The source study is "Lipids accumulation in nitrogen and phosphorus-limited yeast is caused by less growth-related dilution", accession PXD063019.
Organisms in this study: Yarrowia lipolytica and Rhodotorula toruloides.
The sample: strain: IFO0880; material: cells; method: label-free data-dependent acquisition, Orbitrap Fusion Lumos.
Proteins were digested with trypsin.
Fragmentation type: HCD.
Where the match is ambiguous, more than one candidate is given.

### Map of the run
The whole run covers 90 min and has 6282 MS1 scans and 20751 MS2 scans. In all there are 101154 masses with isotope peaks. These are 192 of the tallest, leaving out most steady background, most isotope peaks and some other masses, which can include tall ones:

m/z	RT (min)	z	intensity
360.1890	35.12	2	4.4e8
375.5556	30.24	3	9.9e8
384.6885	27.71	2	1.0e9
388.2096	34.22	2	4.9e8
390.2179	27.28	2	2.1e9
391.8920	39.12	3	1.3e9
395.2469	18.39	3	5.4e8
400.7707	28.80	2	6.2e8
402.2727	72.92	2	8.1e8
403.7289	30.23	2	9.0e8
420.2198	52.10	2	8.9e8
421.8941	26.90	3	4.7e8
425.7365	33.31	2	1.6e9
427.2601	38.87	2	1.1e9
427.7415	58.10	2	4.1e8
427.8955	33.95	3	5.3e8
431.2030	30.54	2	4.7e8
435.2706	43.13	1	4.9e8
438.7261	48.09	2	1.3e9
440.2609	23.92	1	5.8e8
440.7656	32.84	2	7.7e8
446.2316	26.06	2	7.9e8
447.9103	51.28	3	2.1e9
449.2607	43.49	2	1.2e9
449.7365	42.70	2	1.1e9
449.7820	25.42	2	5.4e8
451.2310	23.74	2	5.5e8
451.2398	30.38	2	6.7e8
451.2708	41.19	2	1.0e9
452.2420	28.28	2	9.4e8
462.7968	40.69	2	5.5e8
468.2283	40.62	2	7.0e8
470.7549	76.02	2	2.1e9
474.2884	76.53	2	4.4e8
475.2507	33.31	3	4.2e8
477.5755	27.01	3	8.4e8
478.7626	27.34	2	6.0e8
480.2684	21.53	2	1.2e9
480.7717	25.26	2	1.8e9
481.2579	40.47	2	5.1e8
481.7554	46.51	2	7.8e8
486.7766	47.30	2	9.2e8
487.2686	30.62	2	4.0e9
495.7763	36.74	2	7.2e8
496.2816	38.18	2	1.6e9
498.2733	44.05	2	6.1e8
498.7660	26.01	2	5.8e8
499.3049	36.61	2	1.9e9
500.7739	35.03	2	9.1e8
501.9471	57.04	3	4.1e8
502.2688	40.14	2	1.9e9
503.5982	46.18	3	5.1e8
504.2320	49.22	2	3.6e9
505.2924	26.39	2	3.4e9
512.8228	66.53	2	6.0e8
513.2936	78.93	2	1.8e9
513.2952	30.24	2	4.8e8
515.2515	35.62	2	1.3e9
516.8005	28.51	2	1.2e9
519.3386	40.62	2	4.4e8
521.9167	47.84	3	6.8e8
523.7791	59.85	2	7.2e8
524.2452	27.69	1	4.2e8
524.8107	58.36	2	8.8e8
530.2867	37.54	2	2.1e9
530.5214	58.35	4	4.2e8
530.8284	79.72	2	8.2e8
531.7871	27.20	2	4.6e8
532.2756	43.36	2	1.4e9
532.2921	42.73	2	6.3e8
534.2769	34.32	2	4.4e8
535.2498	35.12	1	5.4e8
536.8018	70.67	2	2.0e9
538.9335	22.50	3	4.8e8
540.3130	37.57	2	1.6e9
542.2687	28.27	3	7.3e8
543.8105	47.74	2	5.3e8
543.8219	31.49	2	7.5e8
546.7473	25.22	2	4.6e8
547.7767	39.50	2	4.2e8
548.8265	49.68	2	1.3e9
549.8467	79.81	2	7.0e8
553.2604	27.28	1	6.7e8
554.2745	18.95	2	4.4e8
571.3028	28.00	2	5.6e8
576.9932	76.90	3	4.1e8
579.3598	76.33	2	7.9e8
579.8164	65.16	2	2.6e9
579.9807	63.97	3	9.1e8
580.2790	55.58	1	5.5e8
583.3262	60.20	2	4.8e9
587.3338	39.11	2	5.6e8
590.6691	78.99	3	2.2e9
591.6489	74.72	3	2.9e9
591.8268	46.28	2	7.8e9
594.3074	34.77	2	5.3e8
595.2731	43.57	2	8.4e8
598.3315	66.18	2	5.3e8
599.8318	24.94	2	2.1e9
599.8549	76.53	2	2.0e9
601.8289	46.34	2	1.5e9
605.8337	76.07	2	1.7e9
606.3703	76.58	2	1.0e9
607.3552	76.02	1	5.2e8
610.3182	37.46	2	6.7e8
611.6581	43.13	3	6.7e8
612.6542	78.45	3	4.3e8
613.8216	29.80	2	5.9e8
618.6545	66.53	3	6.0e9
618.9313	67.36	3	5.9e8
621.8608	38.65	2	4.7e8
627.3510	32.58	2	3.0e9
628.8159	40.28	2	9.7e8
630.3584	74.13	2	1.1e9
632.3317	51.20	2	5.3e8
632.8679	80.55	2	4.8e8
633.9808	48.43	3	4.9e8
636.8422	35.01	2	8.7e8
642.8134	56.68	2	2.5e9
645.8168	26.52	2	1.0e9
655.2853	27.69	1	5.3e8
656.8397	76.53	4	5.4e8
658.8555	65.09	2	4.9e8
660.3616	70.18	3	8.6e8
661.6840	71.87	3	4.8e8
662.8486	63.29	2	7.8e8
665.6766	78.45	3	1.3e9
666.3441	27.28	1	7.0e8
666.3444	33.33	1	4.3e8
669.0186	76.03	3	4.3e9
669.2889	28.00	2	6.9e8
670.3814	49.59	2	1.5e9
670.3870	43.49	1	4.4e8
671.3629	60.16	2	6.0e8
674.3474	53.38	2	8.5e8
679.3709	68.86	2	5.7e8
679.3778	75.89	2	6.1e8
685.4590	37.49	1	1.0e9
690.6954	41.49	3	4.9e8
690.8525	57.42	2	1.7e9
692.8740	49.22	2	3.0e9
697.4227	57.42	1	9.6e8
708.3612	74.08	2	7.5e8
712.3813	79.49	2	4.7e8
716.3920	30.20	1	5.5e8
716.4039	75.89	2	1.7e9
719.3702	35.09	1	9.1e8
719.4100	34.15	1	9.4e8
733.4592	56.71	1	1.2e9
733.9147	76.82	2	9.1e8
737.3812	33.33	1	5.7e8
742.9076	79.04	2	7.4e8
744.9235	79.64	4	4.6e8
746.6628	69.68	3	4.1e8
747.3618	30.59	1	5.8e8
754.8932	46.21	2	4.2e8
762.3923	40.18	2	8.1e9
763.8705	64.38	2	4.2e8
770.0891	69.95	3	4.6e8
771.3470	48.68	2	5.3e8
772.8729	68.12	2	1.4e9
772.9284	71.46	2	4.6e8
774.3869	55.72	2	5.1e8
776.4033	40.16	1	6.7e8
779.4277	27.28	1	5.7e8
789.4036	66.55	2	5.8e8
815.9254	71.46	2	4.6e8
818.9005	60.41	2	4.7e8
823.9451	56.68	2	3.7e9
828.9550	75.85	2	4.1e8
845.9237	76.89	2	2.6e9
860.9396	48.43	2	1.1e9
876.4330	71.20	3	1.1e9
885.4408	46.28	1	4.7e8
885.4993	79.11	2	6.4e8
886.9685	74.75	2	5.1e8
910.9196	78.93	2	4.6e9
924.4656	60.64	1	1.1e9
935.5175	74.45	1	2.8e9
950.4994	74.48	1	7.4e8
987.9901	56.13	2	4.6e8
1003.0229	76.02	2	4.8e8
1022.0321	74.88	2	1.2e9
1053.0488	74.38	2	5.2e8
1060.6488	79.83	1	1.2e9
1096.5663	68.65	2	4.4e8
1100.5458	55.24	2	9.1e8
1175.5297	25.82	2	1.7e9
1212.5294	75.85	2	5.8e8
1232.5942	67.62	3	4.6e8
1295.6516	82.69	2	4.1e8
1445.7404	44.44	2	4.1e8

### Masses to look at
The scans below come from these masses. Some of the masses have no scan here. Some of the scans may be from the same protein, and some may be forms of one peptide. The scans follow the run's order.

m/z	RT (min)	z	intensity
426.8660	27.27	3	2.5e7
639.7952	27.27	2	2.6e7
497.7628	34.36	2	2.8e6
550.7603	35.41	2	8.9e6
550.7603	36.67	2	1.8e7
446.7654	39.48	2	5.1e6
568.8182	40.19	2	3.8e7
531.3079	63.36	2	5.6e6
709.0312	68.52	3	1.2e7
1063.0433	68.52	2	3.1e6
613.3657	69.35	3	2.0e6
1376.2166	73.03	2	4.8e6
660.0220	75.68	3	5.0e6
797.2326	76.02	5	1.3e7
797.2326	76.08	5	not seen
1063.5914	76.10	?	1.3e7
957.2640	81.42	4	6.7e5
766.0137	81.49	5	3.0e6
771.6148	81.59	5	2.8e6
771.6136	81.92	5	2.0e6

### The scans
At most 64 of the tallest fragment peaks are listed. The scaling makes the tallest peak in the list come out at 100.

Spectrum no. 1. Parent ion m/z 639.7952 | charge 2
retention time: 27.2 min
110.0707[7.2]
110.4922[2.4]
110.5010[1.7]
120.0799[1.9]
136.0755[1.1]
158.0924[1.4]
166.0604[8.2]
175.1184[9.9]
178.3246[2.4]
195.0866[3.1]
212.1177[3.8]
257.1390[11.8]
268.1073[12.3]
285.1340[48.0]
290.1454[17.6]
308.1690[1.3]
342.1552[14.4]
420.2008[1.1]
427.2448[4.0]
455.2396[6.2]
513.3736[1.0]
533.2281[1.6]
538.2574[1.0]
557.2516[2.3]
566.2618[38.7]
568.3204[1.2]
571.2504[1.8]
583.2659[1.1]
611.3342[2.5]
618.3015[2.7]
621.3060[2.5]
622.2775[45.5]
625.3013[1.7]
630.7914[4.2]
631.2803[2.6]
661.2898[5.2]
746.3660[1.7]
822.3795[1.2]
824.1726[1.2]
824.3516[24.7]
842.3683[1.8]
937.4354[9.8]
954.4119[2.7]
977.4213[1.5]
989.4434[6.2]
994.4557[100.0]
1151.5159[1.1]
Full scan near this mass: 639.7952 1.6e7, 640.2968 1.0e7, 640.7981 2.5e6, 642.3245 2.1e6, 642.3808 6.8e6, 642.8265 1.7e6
Marked peaks: 994.4557: y8; 285.1340: b2; 566.2618: y9 2+; 824.3516: y6; 290.1454: y2; 342.1552: b3; 257.1390: a2; 175.1184: y1; 937.4354: y7; 110.0707: immonium H; 455.2396: b4; 989.4434: b8; 661.2898: y5; 630.7914: parent-H2O 2+; 427.2448: a4; 195.0866: int. HG; 618.3015: b5; 631.2803: parent-NH3 2+; 557.2516: y9-H2O 2+; 120.0799: immonium F; 746.3660: b6; 533.2281: y4; 977.4213: y8-NH3; 158.0924: y1-NH3; 308.1690: int. HGI; 136.0755: immonium Y
Putative peptide: FHGIYQQDDR
Est. probability: 0.99
Could also be: -

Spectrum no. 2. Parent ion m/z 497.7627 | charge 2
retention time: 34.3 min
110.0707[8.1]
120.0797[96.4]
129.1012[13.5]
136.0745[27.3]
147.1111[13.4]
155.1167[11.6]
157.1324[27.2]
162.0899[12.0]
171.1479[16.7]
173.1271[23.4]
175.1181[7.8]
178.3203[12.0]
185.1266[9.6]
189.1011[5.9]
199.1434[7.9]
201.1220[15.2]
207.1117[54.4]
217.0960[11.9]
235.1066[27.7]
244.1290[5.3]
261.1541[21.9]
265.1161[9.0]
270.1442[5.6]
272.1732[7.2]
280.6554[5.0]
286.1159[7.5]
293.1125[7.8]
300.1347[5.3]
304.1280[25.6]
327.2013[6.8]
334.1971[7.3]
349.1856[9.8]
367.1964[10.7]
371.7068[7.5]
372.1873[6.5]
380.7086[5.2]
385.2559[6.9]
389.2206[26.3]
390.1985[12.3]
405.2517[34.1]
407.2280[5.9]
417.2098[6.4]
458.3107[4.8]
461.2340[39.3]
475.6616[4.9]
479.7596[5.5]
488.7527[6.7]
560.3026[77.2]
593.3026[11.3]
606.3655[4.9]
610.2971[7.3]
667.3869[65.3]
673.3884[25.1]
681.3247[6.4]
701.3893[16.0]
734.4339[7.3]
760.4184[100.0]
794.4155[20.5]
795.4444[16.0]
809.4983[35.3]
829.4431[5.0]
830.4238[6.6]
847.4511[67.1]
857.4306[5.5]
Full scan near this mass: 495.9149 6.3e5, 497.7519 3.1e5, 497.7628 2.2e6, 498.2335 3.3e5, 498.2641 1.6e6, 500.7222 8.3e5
Marked peaks: 760.4184: y7; 120.0797: immonium F; 560.3026: y5; 847.4511: y8; 207.1117: a2; 461.2340: y4; 235.1066: b2; 304.1280: b3-H2O; 673.3884: y6; 173.1271: int. SI-CO; 261.1541: y2; 201.1220: int. SI; 129.1012: y1-H2O; 147.1111: y1; 390.1985: y3; 217.0960: b2-H2O; 371.7068: y7-H2O 2+; 488.7527: parent-H2O 2+; 830.4238: y8-NH3; 372.1873: y3-H2O; 417.2098: b4-H2O; 244.1290: y2-NH3; 380.7086: y7 2+; 280.6554: y5 2+; 829.4431: y8-H2O
Putative peptide: FSSIVAENK
Est. probability: 0.99
Could also be: -
Apparently also in the isolation window: VVQPNALPR/2 at m/z 497.29, with 175.1181: y1; 199.1434: b2; 272.1732: y2; 327.2013: b3; 385.2559: y3; 667.3869: y6; 795.4444: y7

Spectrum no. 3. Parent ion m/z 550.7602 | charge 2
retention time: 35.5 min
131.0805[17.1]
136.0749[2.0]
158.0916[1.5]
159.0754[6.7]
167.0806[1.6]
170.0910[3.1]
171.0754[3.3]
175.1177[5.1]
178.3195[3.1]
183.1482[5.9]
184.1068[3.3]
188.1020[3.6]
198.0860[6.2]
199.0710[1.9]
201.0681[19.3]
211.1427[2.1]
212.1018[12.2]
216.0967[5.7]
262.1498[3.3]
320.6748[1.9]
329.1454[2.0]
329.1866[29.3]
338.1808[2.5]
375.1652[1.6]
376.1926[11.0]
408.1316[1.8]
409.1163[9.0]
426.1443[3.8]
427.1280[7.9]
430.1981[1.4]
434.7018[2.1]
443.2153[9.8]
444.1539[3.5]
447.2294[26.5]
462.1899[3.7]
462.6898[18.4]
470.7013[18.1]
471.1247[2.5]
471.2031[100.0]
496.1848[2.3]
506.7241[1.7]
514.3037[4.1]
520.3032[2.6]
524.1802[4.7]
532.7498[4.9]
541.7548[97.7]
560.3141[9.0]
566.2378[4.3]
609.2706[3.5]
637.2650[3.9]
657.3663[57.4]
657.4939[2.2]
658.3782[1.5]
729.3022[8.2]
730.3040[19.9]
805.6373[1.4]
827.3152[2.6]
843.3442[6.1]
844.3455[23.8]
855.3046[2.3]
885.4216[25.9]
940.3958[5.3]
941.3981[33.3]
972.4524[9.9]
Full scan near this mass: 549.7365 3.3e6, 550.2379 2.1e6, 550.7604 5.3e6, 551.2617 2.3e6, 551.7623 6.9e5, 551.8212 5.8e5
Marked peaks: 541.7548: parent-H2O 2+; 657.3663: y6; 329.1866: y6 2+; 447.2294: y4; 885.4216: y7; 376.1926: y3; 972.4524: y8; 443.2153: y7 2+; 560.3141: y5; 427.1280: b3-NH3; 198.0860: b2-H2O; 183.1482: int. PL-CO; 216.0967: b2; 175.1177: y1; 524.1802: b4-NH3; 637.2650: b5-NH3; 426.1443: b3-H2O; 188.1020: a2; 444.1539: b3; 262.1498: y2; 211.1427: int. PL; 434.7018: y7-NH3 2+; 199.0710: b2-NH3; 320.6748: y6-NH3 2+; 158.0916: y1-NH3; 430.1981: y4-NH3
Putative peptide: QSC(nem)PLANSR
Est. probability: 0.99
Could also be: -

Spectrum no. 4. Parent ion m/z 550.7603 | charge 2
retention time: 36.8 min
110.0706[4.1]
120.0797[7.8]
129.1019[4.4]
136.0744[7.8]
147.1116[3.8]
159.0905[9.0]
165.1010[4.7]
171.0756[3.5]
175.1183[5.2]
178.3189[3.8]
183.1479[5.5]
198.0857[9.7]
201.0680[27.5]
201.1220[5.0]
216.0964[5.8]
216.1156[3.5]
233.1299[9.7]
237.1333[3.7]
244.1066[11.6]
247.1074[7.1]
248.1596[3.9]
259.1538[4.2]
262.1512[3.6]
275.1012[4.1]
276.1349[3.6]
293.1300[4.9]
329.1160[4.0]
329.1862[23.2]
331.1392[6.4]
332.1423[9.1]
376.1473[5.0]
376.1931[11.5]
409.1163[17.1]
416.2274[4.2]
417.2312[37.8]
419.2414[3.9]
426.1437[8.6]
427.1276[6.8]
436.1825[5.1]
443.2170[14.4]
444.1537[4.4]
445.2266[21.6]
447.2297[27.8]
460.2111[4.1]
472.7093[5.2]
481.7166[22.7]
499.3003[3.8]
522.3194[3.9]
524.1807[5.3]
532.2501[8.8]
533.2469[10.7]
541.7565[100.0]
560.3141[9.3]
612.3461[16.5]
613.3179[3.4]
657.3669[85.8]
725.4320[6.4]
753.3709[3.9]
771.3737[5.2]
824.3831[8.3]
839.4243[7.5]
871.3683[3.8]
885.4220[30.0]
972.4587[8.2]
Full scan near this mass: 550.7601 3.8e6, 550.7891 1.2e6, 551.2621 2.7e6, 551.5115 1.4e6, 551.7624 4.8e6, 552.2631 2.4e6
The same precursor as scan 3. Recurring here: that scan's y3, y4, y5, y6, y6 2+, y7, y7 2+ and y8.
Marked peaks: 541.7565: parent-H2O 2+; 657.3669: y6; 885.4220: y7; 447.2297: y4; 329.1862: y6 2+; 443.2170: y7 2+; 376.1931: y3; 198.0857: b2-H2O; 560.3141: y5; 426.1437: b3-H2O; 972.4587: y8; 427.1276: b3-NH3; 216.0964: b2; 524.1807: b4-NH3; 175.1183: y1; 444.1537: b3; 262.1512: y2
Putative peptide: QSC(nem)PLANSR
Est. probability: 0.99
Could also be: -

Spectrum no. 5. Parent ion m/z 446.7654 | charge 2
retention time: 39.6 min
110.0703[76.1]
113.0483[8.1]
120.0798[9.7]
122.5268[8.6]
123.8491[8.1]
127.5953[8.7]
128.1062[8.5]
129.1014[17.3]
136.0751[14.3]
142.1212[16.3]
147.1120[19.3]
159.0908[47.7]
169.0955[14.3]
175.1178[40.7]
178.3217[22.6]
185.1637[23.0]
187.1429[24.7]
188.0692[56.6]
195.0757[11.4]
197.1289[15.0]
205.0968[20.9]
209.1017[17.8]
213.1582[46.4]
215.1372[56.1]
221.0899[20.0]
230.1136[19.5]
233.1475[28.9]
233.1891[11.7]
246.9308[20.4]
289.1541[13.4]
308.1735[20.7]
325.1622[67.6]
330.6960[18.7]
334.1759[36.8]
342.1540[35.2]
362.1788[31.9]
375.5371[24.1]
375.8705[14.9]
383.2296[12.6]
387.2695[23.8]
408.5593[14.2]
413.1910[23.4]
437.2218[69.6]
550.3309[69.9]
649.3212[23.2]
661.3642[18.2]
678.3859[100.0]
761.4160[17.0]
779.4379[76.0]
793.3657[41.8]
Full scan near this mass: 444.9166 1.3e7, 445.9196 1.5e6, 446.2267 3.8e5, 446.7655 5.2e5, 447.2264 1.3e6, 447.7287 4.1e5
Marked peaks: 678.3859: y5; 779.4379: y6; 550.3309: y4; 215.1372: b2; 175.1178: y1; 187.1429: a2; 387.2695: y3; 661.3642: y5-NH3; 761.4160: y6-H2O; 197.1289: b2-H2O; 136.0751: immonium Y
Putative peptide: ITQYLVR
Est. probability: 0.95
Could also be: -

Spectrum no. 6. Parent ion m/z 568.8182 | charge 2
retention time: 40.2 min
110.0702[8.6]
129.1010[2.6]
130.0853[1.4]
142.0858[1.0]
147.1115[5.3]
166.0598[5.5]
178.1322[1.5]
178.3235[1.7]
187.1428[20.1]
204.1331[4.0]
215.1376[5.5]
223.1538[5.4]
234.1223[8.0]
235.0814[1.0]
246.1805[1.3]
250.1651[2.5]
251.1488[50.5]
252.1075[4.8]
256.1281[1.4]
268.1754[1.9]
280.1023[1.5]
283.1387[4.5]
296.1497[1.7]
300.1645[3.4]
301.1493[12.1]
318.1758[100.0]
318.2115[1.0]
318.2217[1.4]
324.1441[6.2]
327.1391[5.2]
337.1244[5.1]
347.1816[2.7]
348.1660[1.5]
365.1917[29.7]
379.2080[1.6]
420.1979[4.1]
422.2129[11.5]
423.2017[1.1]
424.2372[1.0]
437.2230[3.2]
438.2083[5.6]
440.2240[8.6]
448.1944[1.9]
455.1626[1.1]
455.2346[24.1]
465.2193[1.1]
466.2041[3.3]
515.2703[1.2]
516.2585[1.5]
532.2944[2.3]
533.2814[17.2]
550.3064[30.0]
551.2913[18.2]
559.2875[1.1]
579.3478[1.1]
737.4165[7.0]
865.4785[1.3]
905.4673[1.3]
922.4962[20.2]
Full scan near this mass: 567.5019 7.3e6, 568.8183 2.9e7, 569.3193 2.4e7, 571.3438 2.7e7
Marked peaks: 922.4962: y9; 187.1428: a2; 737.4165: y7; 215.1376: b2; 147.1115: y1; 129.1010: y1-H2O; 130.0853: y1-NH3; 246.1805: y2; 905.4673: y9-NH3; 865.4785: y8; 579.3478: y5; 424.2372: y8-H2O 2+
Putative peptide: TLGQGTYAVVK
Est. probability: 0.90
Could also be: -

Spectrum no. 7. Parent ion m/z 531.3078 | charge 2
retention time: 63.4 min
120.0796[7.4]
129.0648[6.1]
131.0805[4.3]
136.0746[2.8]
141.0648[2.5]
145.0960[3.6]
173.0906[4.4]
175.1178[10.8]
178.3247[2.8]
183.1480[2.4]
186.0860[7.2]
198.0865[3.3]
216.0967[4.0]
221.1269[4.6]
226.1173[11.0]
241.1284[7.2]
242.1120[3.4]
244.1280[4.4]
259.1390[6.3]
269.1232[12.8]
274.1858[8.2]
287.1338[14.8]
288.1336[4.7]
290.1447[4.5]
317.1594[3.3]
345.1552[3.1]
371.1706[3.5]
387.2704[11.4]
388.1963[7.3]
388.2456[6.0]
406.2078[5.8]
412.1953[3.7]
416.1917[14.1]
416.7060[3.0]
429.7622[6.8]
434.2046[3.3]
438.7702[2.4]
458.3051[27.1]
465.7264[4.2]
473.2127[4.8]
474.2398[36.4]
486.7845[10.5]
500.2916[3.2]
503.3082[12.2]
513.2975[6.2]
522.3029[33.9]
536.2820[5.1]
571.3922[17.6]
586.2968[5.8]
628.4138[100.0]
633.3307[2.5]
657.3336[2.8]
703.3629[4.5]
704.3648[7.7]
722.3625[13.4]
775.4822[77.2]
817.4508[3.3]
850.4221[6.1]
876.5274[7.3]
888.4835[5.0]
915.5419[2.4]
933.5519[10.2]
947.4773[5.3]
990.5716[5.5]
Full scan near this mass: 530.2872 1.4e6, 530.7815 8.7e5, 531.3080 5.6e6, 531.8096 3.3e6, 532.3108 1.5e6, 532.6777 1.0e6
Marked peaks: 628.4138: y6; 775.4822: y7; 522.3029: parent-H2O 2+; 458.3051: y4; 571.3922: y5; 287.1338: b4; 416.1917: b5-H2O; 269.1232: b4-H2O; 387.2704: y3; 175.1178: y1; 486.7845: y10-H2O 2+; 933.5519: y9; 274.1858: y2; 120.0796: immonium F; 876.5274: y8; 186.0860: b3; 429.7622: y8-H2O 2+; 259.1390: a4; 129.0648: b2; 388.2456: y7 2+; 406.2078: a5; 586.2968: b7-H2O; 990.5716: y10; 473.2127: b6-H2O; 216.0967: int. GGT; 198.0865: int. GGT-H2O; 434.2046: b5; 657.3336: b8-H2O; 438.7702: y8 2+; 915.5419: y9-H2O
Putative peptide: AGGTFGLAIVR
Est. probability: 0.99
Could also be: -

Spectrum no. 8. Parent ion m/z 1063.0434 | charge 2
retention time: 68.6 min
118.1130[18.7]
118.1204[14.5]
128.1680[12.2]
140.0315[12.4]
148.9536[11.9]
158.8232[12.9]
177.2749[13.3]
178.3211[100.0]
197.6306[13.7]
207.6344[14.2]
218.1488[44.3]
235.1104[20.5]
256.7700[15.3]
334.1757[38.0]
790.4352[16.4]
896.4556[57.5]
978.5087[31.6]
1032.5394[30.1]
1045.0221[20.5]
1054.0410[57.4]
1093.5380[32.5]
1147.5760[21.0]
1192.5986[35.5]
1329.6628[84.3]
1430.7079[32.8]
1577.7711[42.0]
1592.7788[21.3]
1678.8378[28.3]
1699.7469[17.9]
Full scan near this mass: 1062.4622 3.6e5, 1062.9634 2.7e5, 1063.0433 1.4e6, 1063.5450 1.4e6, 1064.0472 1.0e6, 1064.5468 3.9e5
Marked peaks: 1329.6628: y13; 896.4556: y17 2+; 1054.0410: parent-H2O 2+; 218.1488: y2; 1577.7711: y15; 334.1757: b3; 1192.5986: y12; 1430.7079: y14; 1093.5380: y11; 978.5087: y10; 1032.5394: b9; 1678.8378: y16; 1592.7788: b15; 1147.5760: b10; 235.1104: b2; 790.4352: y8
Putative peptide: YAVLTFTHVDTSTGVLSDAK
Est. probability: 0.99
Could also be: -

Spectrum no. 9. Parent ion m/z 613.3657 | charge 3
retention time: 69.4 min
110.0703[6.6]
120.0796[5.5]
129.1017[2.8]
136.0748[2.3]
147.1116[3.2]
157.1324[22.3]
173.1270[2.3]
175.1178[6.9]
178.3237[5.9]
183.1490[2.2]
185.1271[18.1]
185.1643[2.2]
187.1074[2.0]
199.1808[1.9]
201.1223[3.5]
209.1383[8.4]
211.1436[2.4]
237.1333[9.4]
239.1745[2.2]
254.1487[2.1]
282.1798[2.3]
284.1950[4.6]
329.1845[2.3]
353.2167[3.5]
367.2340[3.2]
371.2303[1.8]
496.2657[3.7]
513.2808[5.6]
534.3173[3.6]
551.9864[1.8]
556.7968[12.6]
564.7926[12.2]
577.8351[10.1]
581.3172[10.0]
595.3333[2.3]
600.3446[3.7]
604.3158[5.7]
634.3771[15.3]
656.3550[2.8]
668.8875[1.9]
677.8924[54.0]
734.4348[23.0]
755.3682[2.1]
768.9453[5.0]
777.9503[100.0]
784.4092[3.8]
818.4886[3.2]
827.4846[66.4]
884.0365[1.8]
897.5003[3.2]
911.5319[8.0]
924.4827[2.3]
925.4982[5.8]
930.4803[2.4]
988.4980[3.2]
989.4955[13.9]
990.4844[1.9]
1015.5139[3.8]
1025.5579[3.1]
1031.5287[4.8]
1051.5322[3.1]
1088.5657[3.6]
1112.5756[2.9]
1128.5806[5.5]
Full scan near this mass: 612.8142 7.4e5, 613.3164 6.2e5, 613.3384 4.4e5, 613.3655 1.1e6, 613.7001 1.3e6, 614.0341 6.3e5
Marked peaks: 777.9503: y14 2+; 827.4846: y15 2+; 677.8924: y12 2+; 734.4348: y13 2+; 157.1324: a2; 185.1271: b2; 634.3771: y11 2+; 577.8351: y10 2+; 911.5319: y8; 175.1178: y1; 768.9453: y14-H2O 2+; 284.1950: b3; 600.3446: y5; 534.3173: y9 2+; 353.2167: b4-H2O; 201.1223: int. SL; 818.4886: y15-H2O 2+; 211.1436: int. PL; 173.1270: int. SL-CO; 183.1490: int. PL-CO; 187.1074: int. VS; 668.8875: y12-H2O 2+; 371.2303: b4; 884.0365: y16 2+
Putative peptide: ALVSLSLSRPLTPSQLR
Est. probability: 0.99
Could also be: -

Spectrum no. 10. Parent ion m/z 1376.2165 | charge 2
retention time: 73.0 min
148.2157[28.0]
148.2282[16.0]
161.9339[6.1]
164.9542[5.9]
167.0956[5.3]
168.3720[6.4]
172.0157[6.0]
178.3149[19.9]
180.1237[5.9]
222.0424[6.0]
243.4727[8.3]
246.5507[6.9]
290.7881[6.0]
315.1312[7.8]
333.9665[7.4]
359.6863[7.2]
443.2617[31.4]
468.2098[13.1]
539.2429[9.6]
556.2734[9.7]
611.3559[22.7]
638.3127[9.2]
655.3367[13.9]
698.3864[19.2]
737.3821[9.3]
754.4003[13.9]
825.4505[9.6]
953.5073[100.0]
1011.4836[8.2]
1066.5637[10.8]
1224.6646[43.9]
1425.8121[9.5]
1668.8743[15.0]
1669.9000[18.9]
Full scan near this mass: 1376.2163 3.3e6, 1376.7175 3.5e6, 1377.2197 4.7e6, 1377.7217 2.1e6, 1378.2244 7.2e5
Marked peaks: 953.5073: y10; 1224.6646: y13; 443.2617: y4; 611.3559: y6; 698.3864: y7; 1668.8743: y17; 655.3367: b6; 754.4003: b7; 468.2098: b4-NH3; 556.2734: b5; 825.4505: b8; 539.2429: b5-NH3; 737.3821: b7-NH3; 638.3127: b6-NH3; 315.1312: int. QDA
Putative peptide: QIQDAVVAGSNPFTVGTIPSASPAPAQK
Est. probability: 0.90
Could also be: -

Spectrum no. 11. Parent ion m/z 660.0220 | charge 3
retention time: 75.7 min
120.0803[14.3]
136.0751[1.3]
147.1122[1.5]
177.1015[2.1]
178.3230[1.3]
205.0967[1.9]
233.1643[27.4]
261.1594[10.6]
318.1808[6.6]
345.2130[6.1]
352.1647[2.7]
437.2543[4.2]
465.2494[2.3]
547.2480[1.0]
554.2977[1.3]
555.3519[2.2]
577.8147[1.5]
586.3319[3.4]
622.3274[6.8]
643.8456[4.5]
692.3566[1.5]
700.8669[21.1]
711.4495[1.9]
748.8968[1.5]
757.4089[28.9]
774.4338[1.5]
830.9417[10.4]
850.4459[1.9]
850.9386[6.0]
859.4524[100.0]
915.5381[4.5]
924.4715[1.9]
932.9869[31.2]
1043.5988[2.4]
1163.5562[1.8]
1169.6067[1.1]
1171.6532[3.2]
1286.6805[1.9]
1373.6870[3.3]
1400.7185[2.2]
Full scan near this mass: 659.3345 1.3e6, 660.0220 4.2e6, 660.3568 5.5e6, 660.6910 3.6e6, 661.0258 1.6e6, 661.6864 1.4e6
Marked peaks: 859.4524: y15 2+; 932.9869: y16 2+; 757.4089: y13 2+; 233.1643: a2; 700.8669: y12 2+; 120.0803: immonium F; 261.1594: b2; 830.9417: y14 2+; 622.3274: y16 3+; 318.1808: b3; 345.2130: y3; 850.9386: y15-NH3 2+; 915.5381: y8; 643.8456: y11 2+; 437.2543: a4; 586.3319: y10 2+; 1171.6532: y10; 352.1647: int. FGF; 1043.5988: y9; 465.2494: b4; 555.3519: y5; 1400.7185: y12; 177.1015: int. FG-CO; 924.4715: y16-NH3 2+; 711.4495: y6; 1286.6805: y11; 205.0967: int. FG; 850.4459: y15-H2O 2+; 577.8147: y10-NH3 2+; 748.8968: y13-NH3 2+; 692.3566: y12-NH3 2+; 147.1122: y1; 554.2977: y14 3+
Putative peptide: IFGFLNDQQGFRPLPTK
Est. probability: 0.99
Could also be: -

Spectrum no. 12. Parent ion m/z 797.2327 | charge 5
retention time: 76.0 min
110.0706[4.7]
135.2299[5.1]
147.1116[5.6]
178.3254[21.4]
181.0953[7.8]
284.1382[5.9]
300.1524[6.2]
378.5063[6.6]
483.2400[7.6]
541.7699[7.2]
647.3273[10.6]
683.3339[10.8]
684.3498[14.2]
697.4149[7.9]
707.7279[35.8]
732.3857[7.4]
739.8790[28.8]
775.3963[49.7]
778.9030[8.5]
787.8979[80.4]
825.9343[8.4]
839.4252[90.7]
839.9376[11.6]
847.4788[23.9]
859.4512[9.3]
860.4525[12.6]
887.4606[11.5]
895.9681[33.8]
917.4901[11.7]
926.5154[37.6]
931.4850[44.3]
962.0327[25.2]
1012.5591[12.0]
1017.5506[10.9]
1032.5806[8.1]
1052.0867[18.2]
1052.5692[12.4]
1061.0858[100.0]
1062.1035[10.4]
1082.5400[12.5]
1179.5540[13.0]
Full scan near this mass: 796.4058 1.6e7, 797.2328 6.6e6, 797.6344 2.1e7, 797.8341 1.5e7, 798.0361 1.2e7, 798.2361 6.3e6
Marked peaks: 1061.0858: y20 2+; 839.4252: b15 2+; 775.3963: b14 2+; 931.4850: b17 2+; 926.5154: y17 2+; 707.7279: y20 3+; 895.9681: b16 2+; 739.8790: b13 2+; 962.0327: y18 2+; 847.4788: y15 2+; 1052.0867: y20-H2O 2+; 1082.5400: b10; 1052.5692: y20-NH3 2+; 1012.5591: y19 2+; 887.4606: b26 3+; 683.3339: b12 2+; 697.4149: y12 2+; 541.7699: b10 2+; 284.1382: int. PW; 147.1116: y1; 110.0706: immonium H
Putative peptide: RMTATEALAHPWLAQLAPTASATAQAQRPDLLPSLRK
Est. probability: 0.90
Could also be: -

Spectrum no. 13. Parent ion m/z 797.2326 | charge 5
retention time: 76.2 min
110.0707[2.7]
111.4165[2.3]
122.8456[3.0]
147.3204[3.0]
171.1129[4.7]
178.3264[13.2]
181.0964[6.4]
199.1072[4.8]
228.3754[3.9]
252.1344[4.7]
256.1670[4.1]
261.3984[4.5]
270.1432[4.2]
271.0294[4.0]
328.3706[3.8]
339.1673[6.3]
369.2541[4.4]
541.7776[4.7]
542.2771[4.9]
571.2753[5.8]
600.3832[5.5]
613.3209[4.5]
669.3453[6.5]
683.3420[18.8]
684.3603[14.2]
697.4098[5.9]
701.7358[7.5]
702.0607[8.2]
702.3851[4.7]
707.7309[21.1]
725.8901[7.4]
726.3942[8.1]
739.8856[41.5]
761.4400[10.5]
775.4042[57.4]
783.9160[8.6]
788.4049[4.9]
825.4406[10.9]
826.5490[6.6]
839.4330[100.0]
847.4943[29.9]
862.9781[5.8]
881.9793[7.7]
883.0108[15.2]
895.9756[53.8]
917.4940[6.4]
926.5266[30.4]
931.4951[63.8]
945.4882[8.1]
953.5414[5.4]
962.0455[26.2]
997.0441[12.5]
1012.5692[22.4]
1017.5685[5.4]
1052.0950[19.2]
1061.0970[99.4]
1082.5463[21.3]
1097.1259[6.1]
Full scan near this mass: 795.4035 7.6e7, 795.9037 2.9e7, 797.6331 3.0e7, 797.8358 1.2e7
Same precursor as scan 12 and at about the same time. Shared peaks include scan 12's b16 2+, b17 2+, y15 2+, y17 2+, y18 2+, y19 2+, y20 2+ and y20 3+.
Marked peaks: 839.4330: b15 2+; 1061.0970: y20 2+; 931.4951: b17 2+; 775.4042: b14 2+; 895.9756: b16 2+; 739.8856: b13 2+; 926.5266: y17 2+; 847.4943: y15 2+; 962.0455: y18 2+; 1012.5692: y19 2+; 1082.5463: b10; 707.7309: y20 3+; 1052.0950: y20-H2O 2+; 683.3420: b12 2+; 883.0108: y16 2+; 945.4882: b9; 826.5490: y7; 181.0964: int. PT-H2O; 917.4940: a9; 600.3832: y5; 542.2771: b10 2+ M+1; 199.1072: int. PT; 252.1344: int. APT-H2O; 541.7776: b10 2+; 171.1129: int. PT-CO; 270.1432: int. APT; 256.1670: int. ALA; 110.0707: immonium H
Putative peptide: RMTATEALAHPWLAQLAPTASATAQAQRPDLLPSLRK
Est. probability: 0.90
Could also be: -

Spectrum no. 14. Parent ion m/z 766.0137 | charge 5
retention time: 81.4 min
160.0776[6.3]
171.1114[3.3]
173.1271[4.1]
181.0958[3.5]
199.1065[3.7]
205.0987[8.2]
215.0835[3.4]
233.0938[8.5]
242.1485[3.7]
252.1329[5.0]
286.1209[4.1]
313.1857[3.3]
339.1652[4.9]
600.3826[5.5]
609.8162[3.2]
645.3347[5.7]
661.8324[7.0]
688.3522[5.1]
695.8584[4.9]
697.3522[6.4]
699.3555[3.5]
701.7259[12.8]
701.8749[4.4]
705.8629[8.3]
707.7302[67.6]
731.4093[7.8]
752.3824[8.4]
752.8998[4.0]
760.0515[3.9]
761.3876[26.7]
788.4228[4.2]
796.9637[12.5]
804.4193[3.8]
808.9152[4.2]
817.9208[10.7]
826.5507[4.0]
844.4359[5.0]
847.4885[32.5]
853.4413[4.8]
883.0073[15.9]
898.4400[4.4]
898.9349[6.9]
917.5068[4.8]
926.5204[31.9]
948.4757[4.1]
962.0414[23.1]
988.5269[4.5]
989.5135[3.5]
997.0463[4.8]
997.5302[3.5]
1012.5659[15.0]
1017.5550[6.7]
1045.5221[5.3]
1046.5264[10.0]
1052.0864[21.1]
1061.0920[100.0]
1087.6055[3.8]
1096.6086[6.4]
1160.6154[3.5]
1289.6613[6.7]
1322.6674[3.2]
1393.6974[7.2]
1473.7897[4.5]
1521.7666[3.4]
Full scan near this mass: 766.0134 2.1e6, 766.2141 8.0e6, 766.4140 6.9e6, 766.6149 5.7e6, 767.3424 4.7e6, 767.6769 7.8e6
Relative to scan 13, this peptide measures about 156.09 Da lighter. The peaks in common include that scan's y7, y15 2+, y16 2+, y17 2+, y18 2+, y19 2+, y20 2+ and y20 3+. Shifted by that mass, divided by the ion's charge: scan 13's b13 2+ to 661.8324 (b12 2+ here), b14 2+ to 697.3522 (b13 2+ here), b16 2+ to 817.9208 (b15 2+ here), b17 2+ to 853.4413 (b16 2+ here).
Marked peaks: 1061.0920: y20 2+; 707.7302: y20 3+; 847.4885: y15 2+; 926.5204: y17 2+; 962.0414: y18 2+; 1052.0864: y20-H2O 2+; 883.0073: y16 2+; 1012.5659: y19 2+; 796.9637: y14 2+; 817.9208: b15 2+; 233.0938: b2; 205.0987: a2; 731.4093: y21 3+; 1393.6974: b13; 661.8324: b12 2+; 697.3522: b13 2+; 1096.6086: y21 2+; 600.3826: y5; 844.4359: b16-H2O 2+; 853.4413: b16 2+; 808.9152: b15-H2O 2+; 286.1209: b3-H2O; 826.5507: y7; 1087.6055: y21-H2O 2+; 199.1065: int. PT; 242.1485: int. QL; 181.0958: int. PT-H2O; 215.0835: b2-H2O; 313.1857: int. LAQ; 171.1114: int. PT-CO; 1322.6674: b12
Putative peptide: MTATEALAHPWLAQLAPTASATAQAQRPDLLPSLRK
Est. probability: 0.90
Could also be: -

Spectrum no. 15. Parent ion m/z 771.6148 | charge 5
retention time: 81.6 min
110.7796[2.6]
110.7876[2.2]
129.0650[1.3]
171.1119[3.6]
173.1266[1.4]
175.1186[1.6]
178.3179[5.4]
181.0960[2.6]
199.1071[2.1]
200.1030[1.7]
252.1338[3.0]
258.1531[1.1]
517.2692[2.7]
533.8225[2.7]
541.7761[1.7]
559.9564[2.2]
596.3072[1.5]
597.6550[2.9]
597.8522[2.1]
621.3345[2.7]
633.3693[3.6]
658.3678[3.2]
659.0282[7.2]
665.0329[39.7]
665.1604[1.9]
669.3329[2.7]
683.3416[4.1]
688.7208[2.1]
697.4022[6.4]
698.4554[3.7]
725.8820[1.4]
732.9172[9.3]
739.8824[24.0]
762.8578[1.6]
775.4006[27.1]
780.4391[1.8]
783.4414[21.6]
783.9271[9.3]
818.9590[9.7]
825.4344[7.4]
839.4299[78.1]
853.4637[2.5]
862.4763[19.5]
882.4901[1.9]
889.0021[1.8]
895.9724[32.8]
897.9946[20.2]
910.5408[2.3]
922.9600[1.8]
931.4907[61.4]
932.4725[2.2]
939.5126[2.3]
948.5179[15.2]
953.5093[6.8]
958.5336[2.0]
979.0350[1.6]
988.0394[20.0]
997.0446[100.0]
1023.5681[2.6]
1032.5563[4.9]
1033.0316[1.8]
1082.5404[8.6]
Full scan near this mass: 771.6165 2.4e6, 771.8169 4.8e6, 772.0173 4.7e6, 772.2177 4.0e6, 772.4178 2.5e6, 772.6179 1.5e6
Relative to scan 13, the neutral mass is about 128.09 Da lighter. The peaks in common include scan 13's b10, b10 2+, b12 2+, b13 2+, b14 2+, b15 2+, b16 2+ and b17 2+. Moved by the same mass, divided by the ion's charge: scan 13's y7 to 698.4554 (y6 here), y15 2+ to 783.4414 (y14 2+ here), y16 2+ to 818.9590 (y15 2+ here), y17 2+ to 862.4763 (y16 2+ here), y18 2+ to 897.9946 (y17 2+ here).
Marked peaks: 997.0446: y19 2+; 839.4299: b15 2+; 931.4907: b17 2+; 665.0329: y19 3+; 895.9724: b16 2+; 775.4006: b14 2+; 739.8824: b13 2+; 783.4414: y14 2+; 897.9946: y17 2+; 988.0394: y19-H2O 2+; 862.4763: y16 2+; 948.5179: y18 2+; 818.9590: y15 2+; 732.9172: y13 2+; 1082.5404: b10; 697.4022: y12 2+; 1032.5563: y20 2+; 683.3416: b12 2+; 698.4554: y6; 171.1119: int. PT-CO; 633.3693: y11 2+; 597.6550: b16 3+; 621.3345: b17 3+; 533.8225: y9 2+; 517.2692: b14 3+; 181.0960: int. PT-H2O; 853.4637: y16-H2O 2+; 939.5126: y18-H2O 2+; 910.5408: y8; 559.9564: b15 3+; 199.1071: int. PT; 597.8522: y10 2+; 200.1030: int. AQ; 541.7761: b10 2+; 175.1186: y1
Putative peptide: RMTATEALAHPWLAQLAPTASATAQAQRPDLLPSLR
Est. probability: 0.99
Could also be: -

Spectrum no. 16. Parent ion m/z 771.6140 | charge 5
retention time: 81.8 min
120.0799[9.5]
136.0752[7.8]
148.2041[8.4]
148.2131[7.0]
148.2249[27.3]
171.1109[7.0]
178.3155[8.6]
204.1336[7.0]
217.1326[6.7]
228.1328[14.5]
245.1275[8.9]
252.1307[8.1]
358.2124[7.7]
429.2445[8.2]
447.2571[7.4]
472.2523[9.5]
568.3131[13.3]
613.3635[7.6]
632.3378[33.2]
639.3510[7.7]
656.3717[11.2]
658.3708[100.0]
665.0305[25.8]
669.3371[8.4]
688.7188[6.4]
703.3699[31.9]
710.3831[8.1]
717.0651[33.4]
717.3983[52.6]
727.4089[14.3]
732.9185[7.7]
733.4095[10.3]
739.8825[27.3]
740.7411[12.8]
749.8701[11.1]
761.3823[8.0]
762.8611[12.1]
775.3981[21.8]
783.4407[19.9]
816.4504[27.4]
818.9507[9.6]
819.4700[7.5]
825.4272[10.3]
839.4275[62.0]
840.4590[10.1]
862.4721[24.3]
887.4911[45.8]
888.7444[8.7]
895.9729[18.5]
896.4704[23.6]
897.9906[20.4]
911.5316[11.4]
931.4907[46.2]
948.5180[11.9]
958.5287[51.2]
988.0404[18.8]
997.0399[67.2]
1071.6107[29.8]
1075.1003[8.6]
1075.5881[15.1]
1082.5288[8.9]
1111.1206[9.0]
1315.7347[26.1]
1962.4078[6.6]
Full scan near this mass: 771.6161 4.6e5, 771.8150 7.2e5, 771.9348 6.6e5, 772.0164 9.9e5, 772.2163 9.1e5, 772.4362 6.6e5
Same precursor as scan 15 and at about the same time. The peaks in common include scan 15's y13 2+, y14 2+, y15 2+, y16 2+, y17 2+, y18 2+, y19 2+ and y19 3+.
Marked peaks: 997.0399: y19 2+; 839.4275: b15 2+; 931.4907: b17 2+; 739.8825: b13 2+; 665.0305: y19 3+; 862.4721: y16 2+; 896.4704: b16 2+ M+1; 775.3981: b14 2+; 897.9906: y17 2+; 783.4407: y14 2+; 988.0404: y19-H2O 2+; 895.9729: b16 2+; 228.1328: y4-NH3 2+; 948.5180: y18 2+; 818.9507: y15 2+; 1082.5288: b10; 358.2124: y3-NH3; 732.9185: y13 2+; 447.2571: y8-NH3 2+; 688.7188: y20 3+
Putative peptide: RMTATEALAHPWLAQLAPTASATAQAQRPDLLPSLR
Est. probability: 0.90
Could also be: -

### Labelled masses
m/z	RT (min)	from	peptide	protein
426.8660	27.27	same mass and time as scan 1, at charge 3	FHGIYQQDDR	assimilatory sulfite reductase (NADPH) (A0A0K3C730)
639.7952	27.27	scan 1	FHGIYQQDDR	assimilatory sulfite reductase (NADPH) (A0A0K3C730)
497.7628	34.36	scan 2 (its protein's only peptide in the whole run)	FSSIVAENK	SET and MYND domain containing protein (A0A2T0A2R3) (rests on one peptide)
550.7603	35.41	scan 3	QSC(nem)PLANSR	Protein MAK16 (A0A0K3CS01)
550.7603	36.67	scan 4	QSC(nem)PLANSR	Protein MAK16 (A0A0K3CS01)
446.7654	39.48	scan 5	ITQYLVR	Protein MAK16 (A0A0K3CS01)
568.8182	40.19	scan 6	TLGQGTYAVVK	RHTO0S18e00298g1_1 (A0A061BES9)
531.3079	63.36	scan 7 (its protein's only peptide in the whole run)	AGGTFGLAIVR	asparaginase (A0A061ALT3) (rests on one peptide)
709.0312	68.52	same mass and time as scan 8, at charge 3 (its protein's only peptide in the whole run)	YAVLTFTHVDTSTGVLSDAK	alanine--glyoxylate transaminase (A0A0K3C4I8) (rests on one peptide)
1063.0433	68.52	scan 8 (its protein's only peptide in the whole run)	YAVLTFTHVDTSTGVLSDAK	alanine--glyoxylate transaminase (A0A0K3C4I8) (rests on one peptide)
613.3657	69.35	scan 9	ALVSLSLSRPLTPSQLR	assimilatory sulfite reductase (NADPH) (A0A0K3C730)
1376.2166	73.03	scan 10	QIQDAVVAGSNPFTVGTIPSASPAPAQK	assimilatory sulfite reductase (NADPH) (A0A0K3C730)
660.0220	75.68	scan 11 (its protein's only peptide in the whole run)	IFGFLNDQQGFRPLPTK	Proteophosphoglycan ppg4 (A0A0K3CIR5) (rests on one peptide)
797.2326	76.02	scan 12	RMTATEALAHPWLAQLAPTASATAQAQRPDLLPSLRK	RHTO0S18e00298g1_1 (A0A061BES9)
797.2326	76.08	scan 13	RMTATEALAHPWLAQLAPTASATAQAQRPDLLPSLRK	RHTO0S18e00298g1_1 (A0A061BES9)
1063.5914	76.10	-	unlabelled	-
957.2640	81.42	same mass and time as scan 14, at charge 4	MTATEALAHPWLAQLAPTASATAQAQRPDLLPSLRK	RHTO0S18e00298g1_1 (A0A061BES9)
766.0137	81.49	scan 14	MTATEALAHPWLAQLAPTASATAQAQRPDLLPSLRK	RHTO0S18e00298g1_1 (A0A061BES9)
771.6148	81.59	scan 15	RMTATEALAHPWLAQLAPTASATAQAQRPDLLPSLR	RHTO0S18e00298g1_1 (A0A061BES9)
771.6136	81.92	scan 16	RMTATEALAHPWLAQLAPTASATAQAQRPDLLPSLR	RHTO0S18e00298g1_1 (A0A061BES9)

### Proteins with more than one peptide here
- Scans 1, 9 and 10: 3 peptides of assimilatory sulfite reductase (NADPH) (FGENESH: predicted gene_1.333, A0A0K3C730). These scans cover residues 415-431, 494-521 and 1049-1058 of its 1573 residues.
- Scans 3, 4 and 5: 2 peptides of Protein MAK16 (FGENESH: predicted gene_16.157, A0A0K3CS01). These scans cover residues 41-49 and 115-121 of its 337 residues.
- Scans 6, 12, 13, 14, 15 and 16: 4 peptides of RHTO0S18e00298g1_1 (RHTO0S_18e00298g, A0A061BES9). These scans cover residues 14-24 and 258-294 of its 366 residues.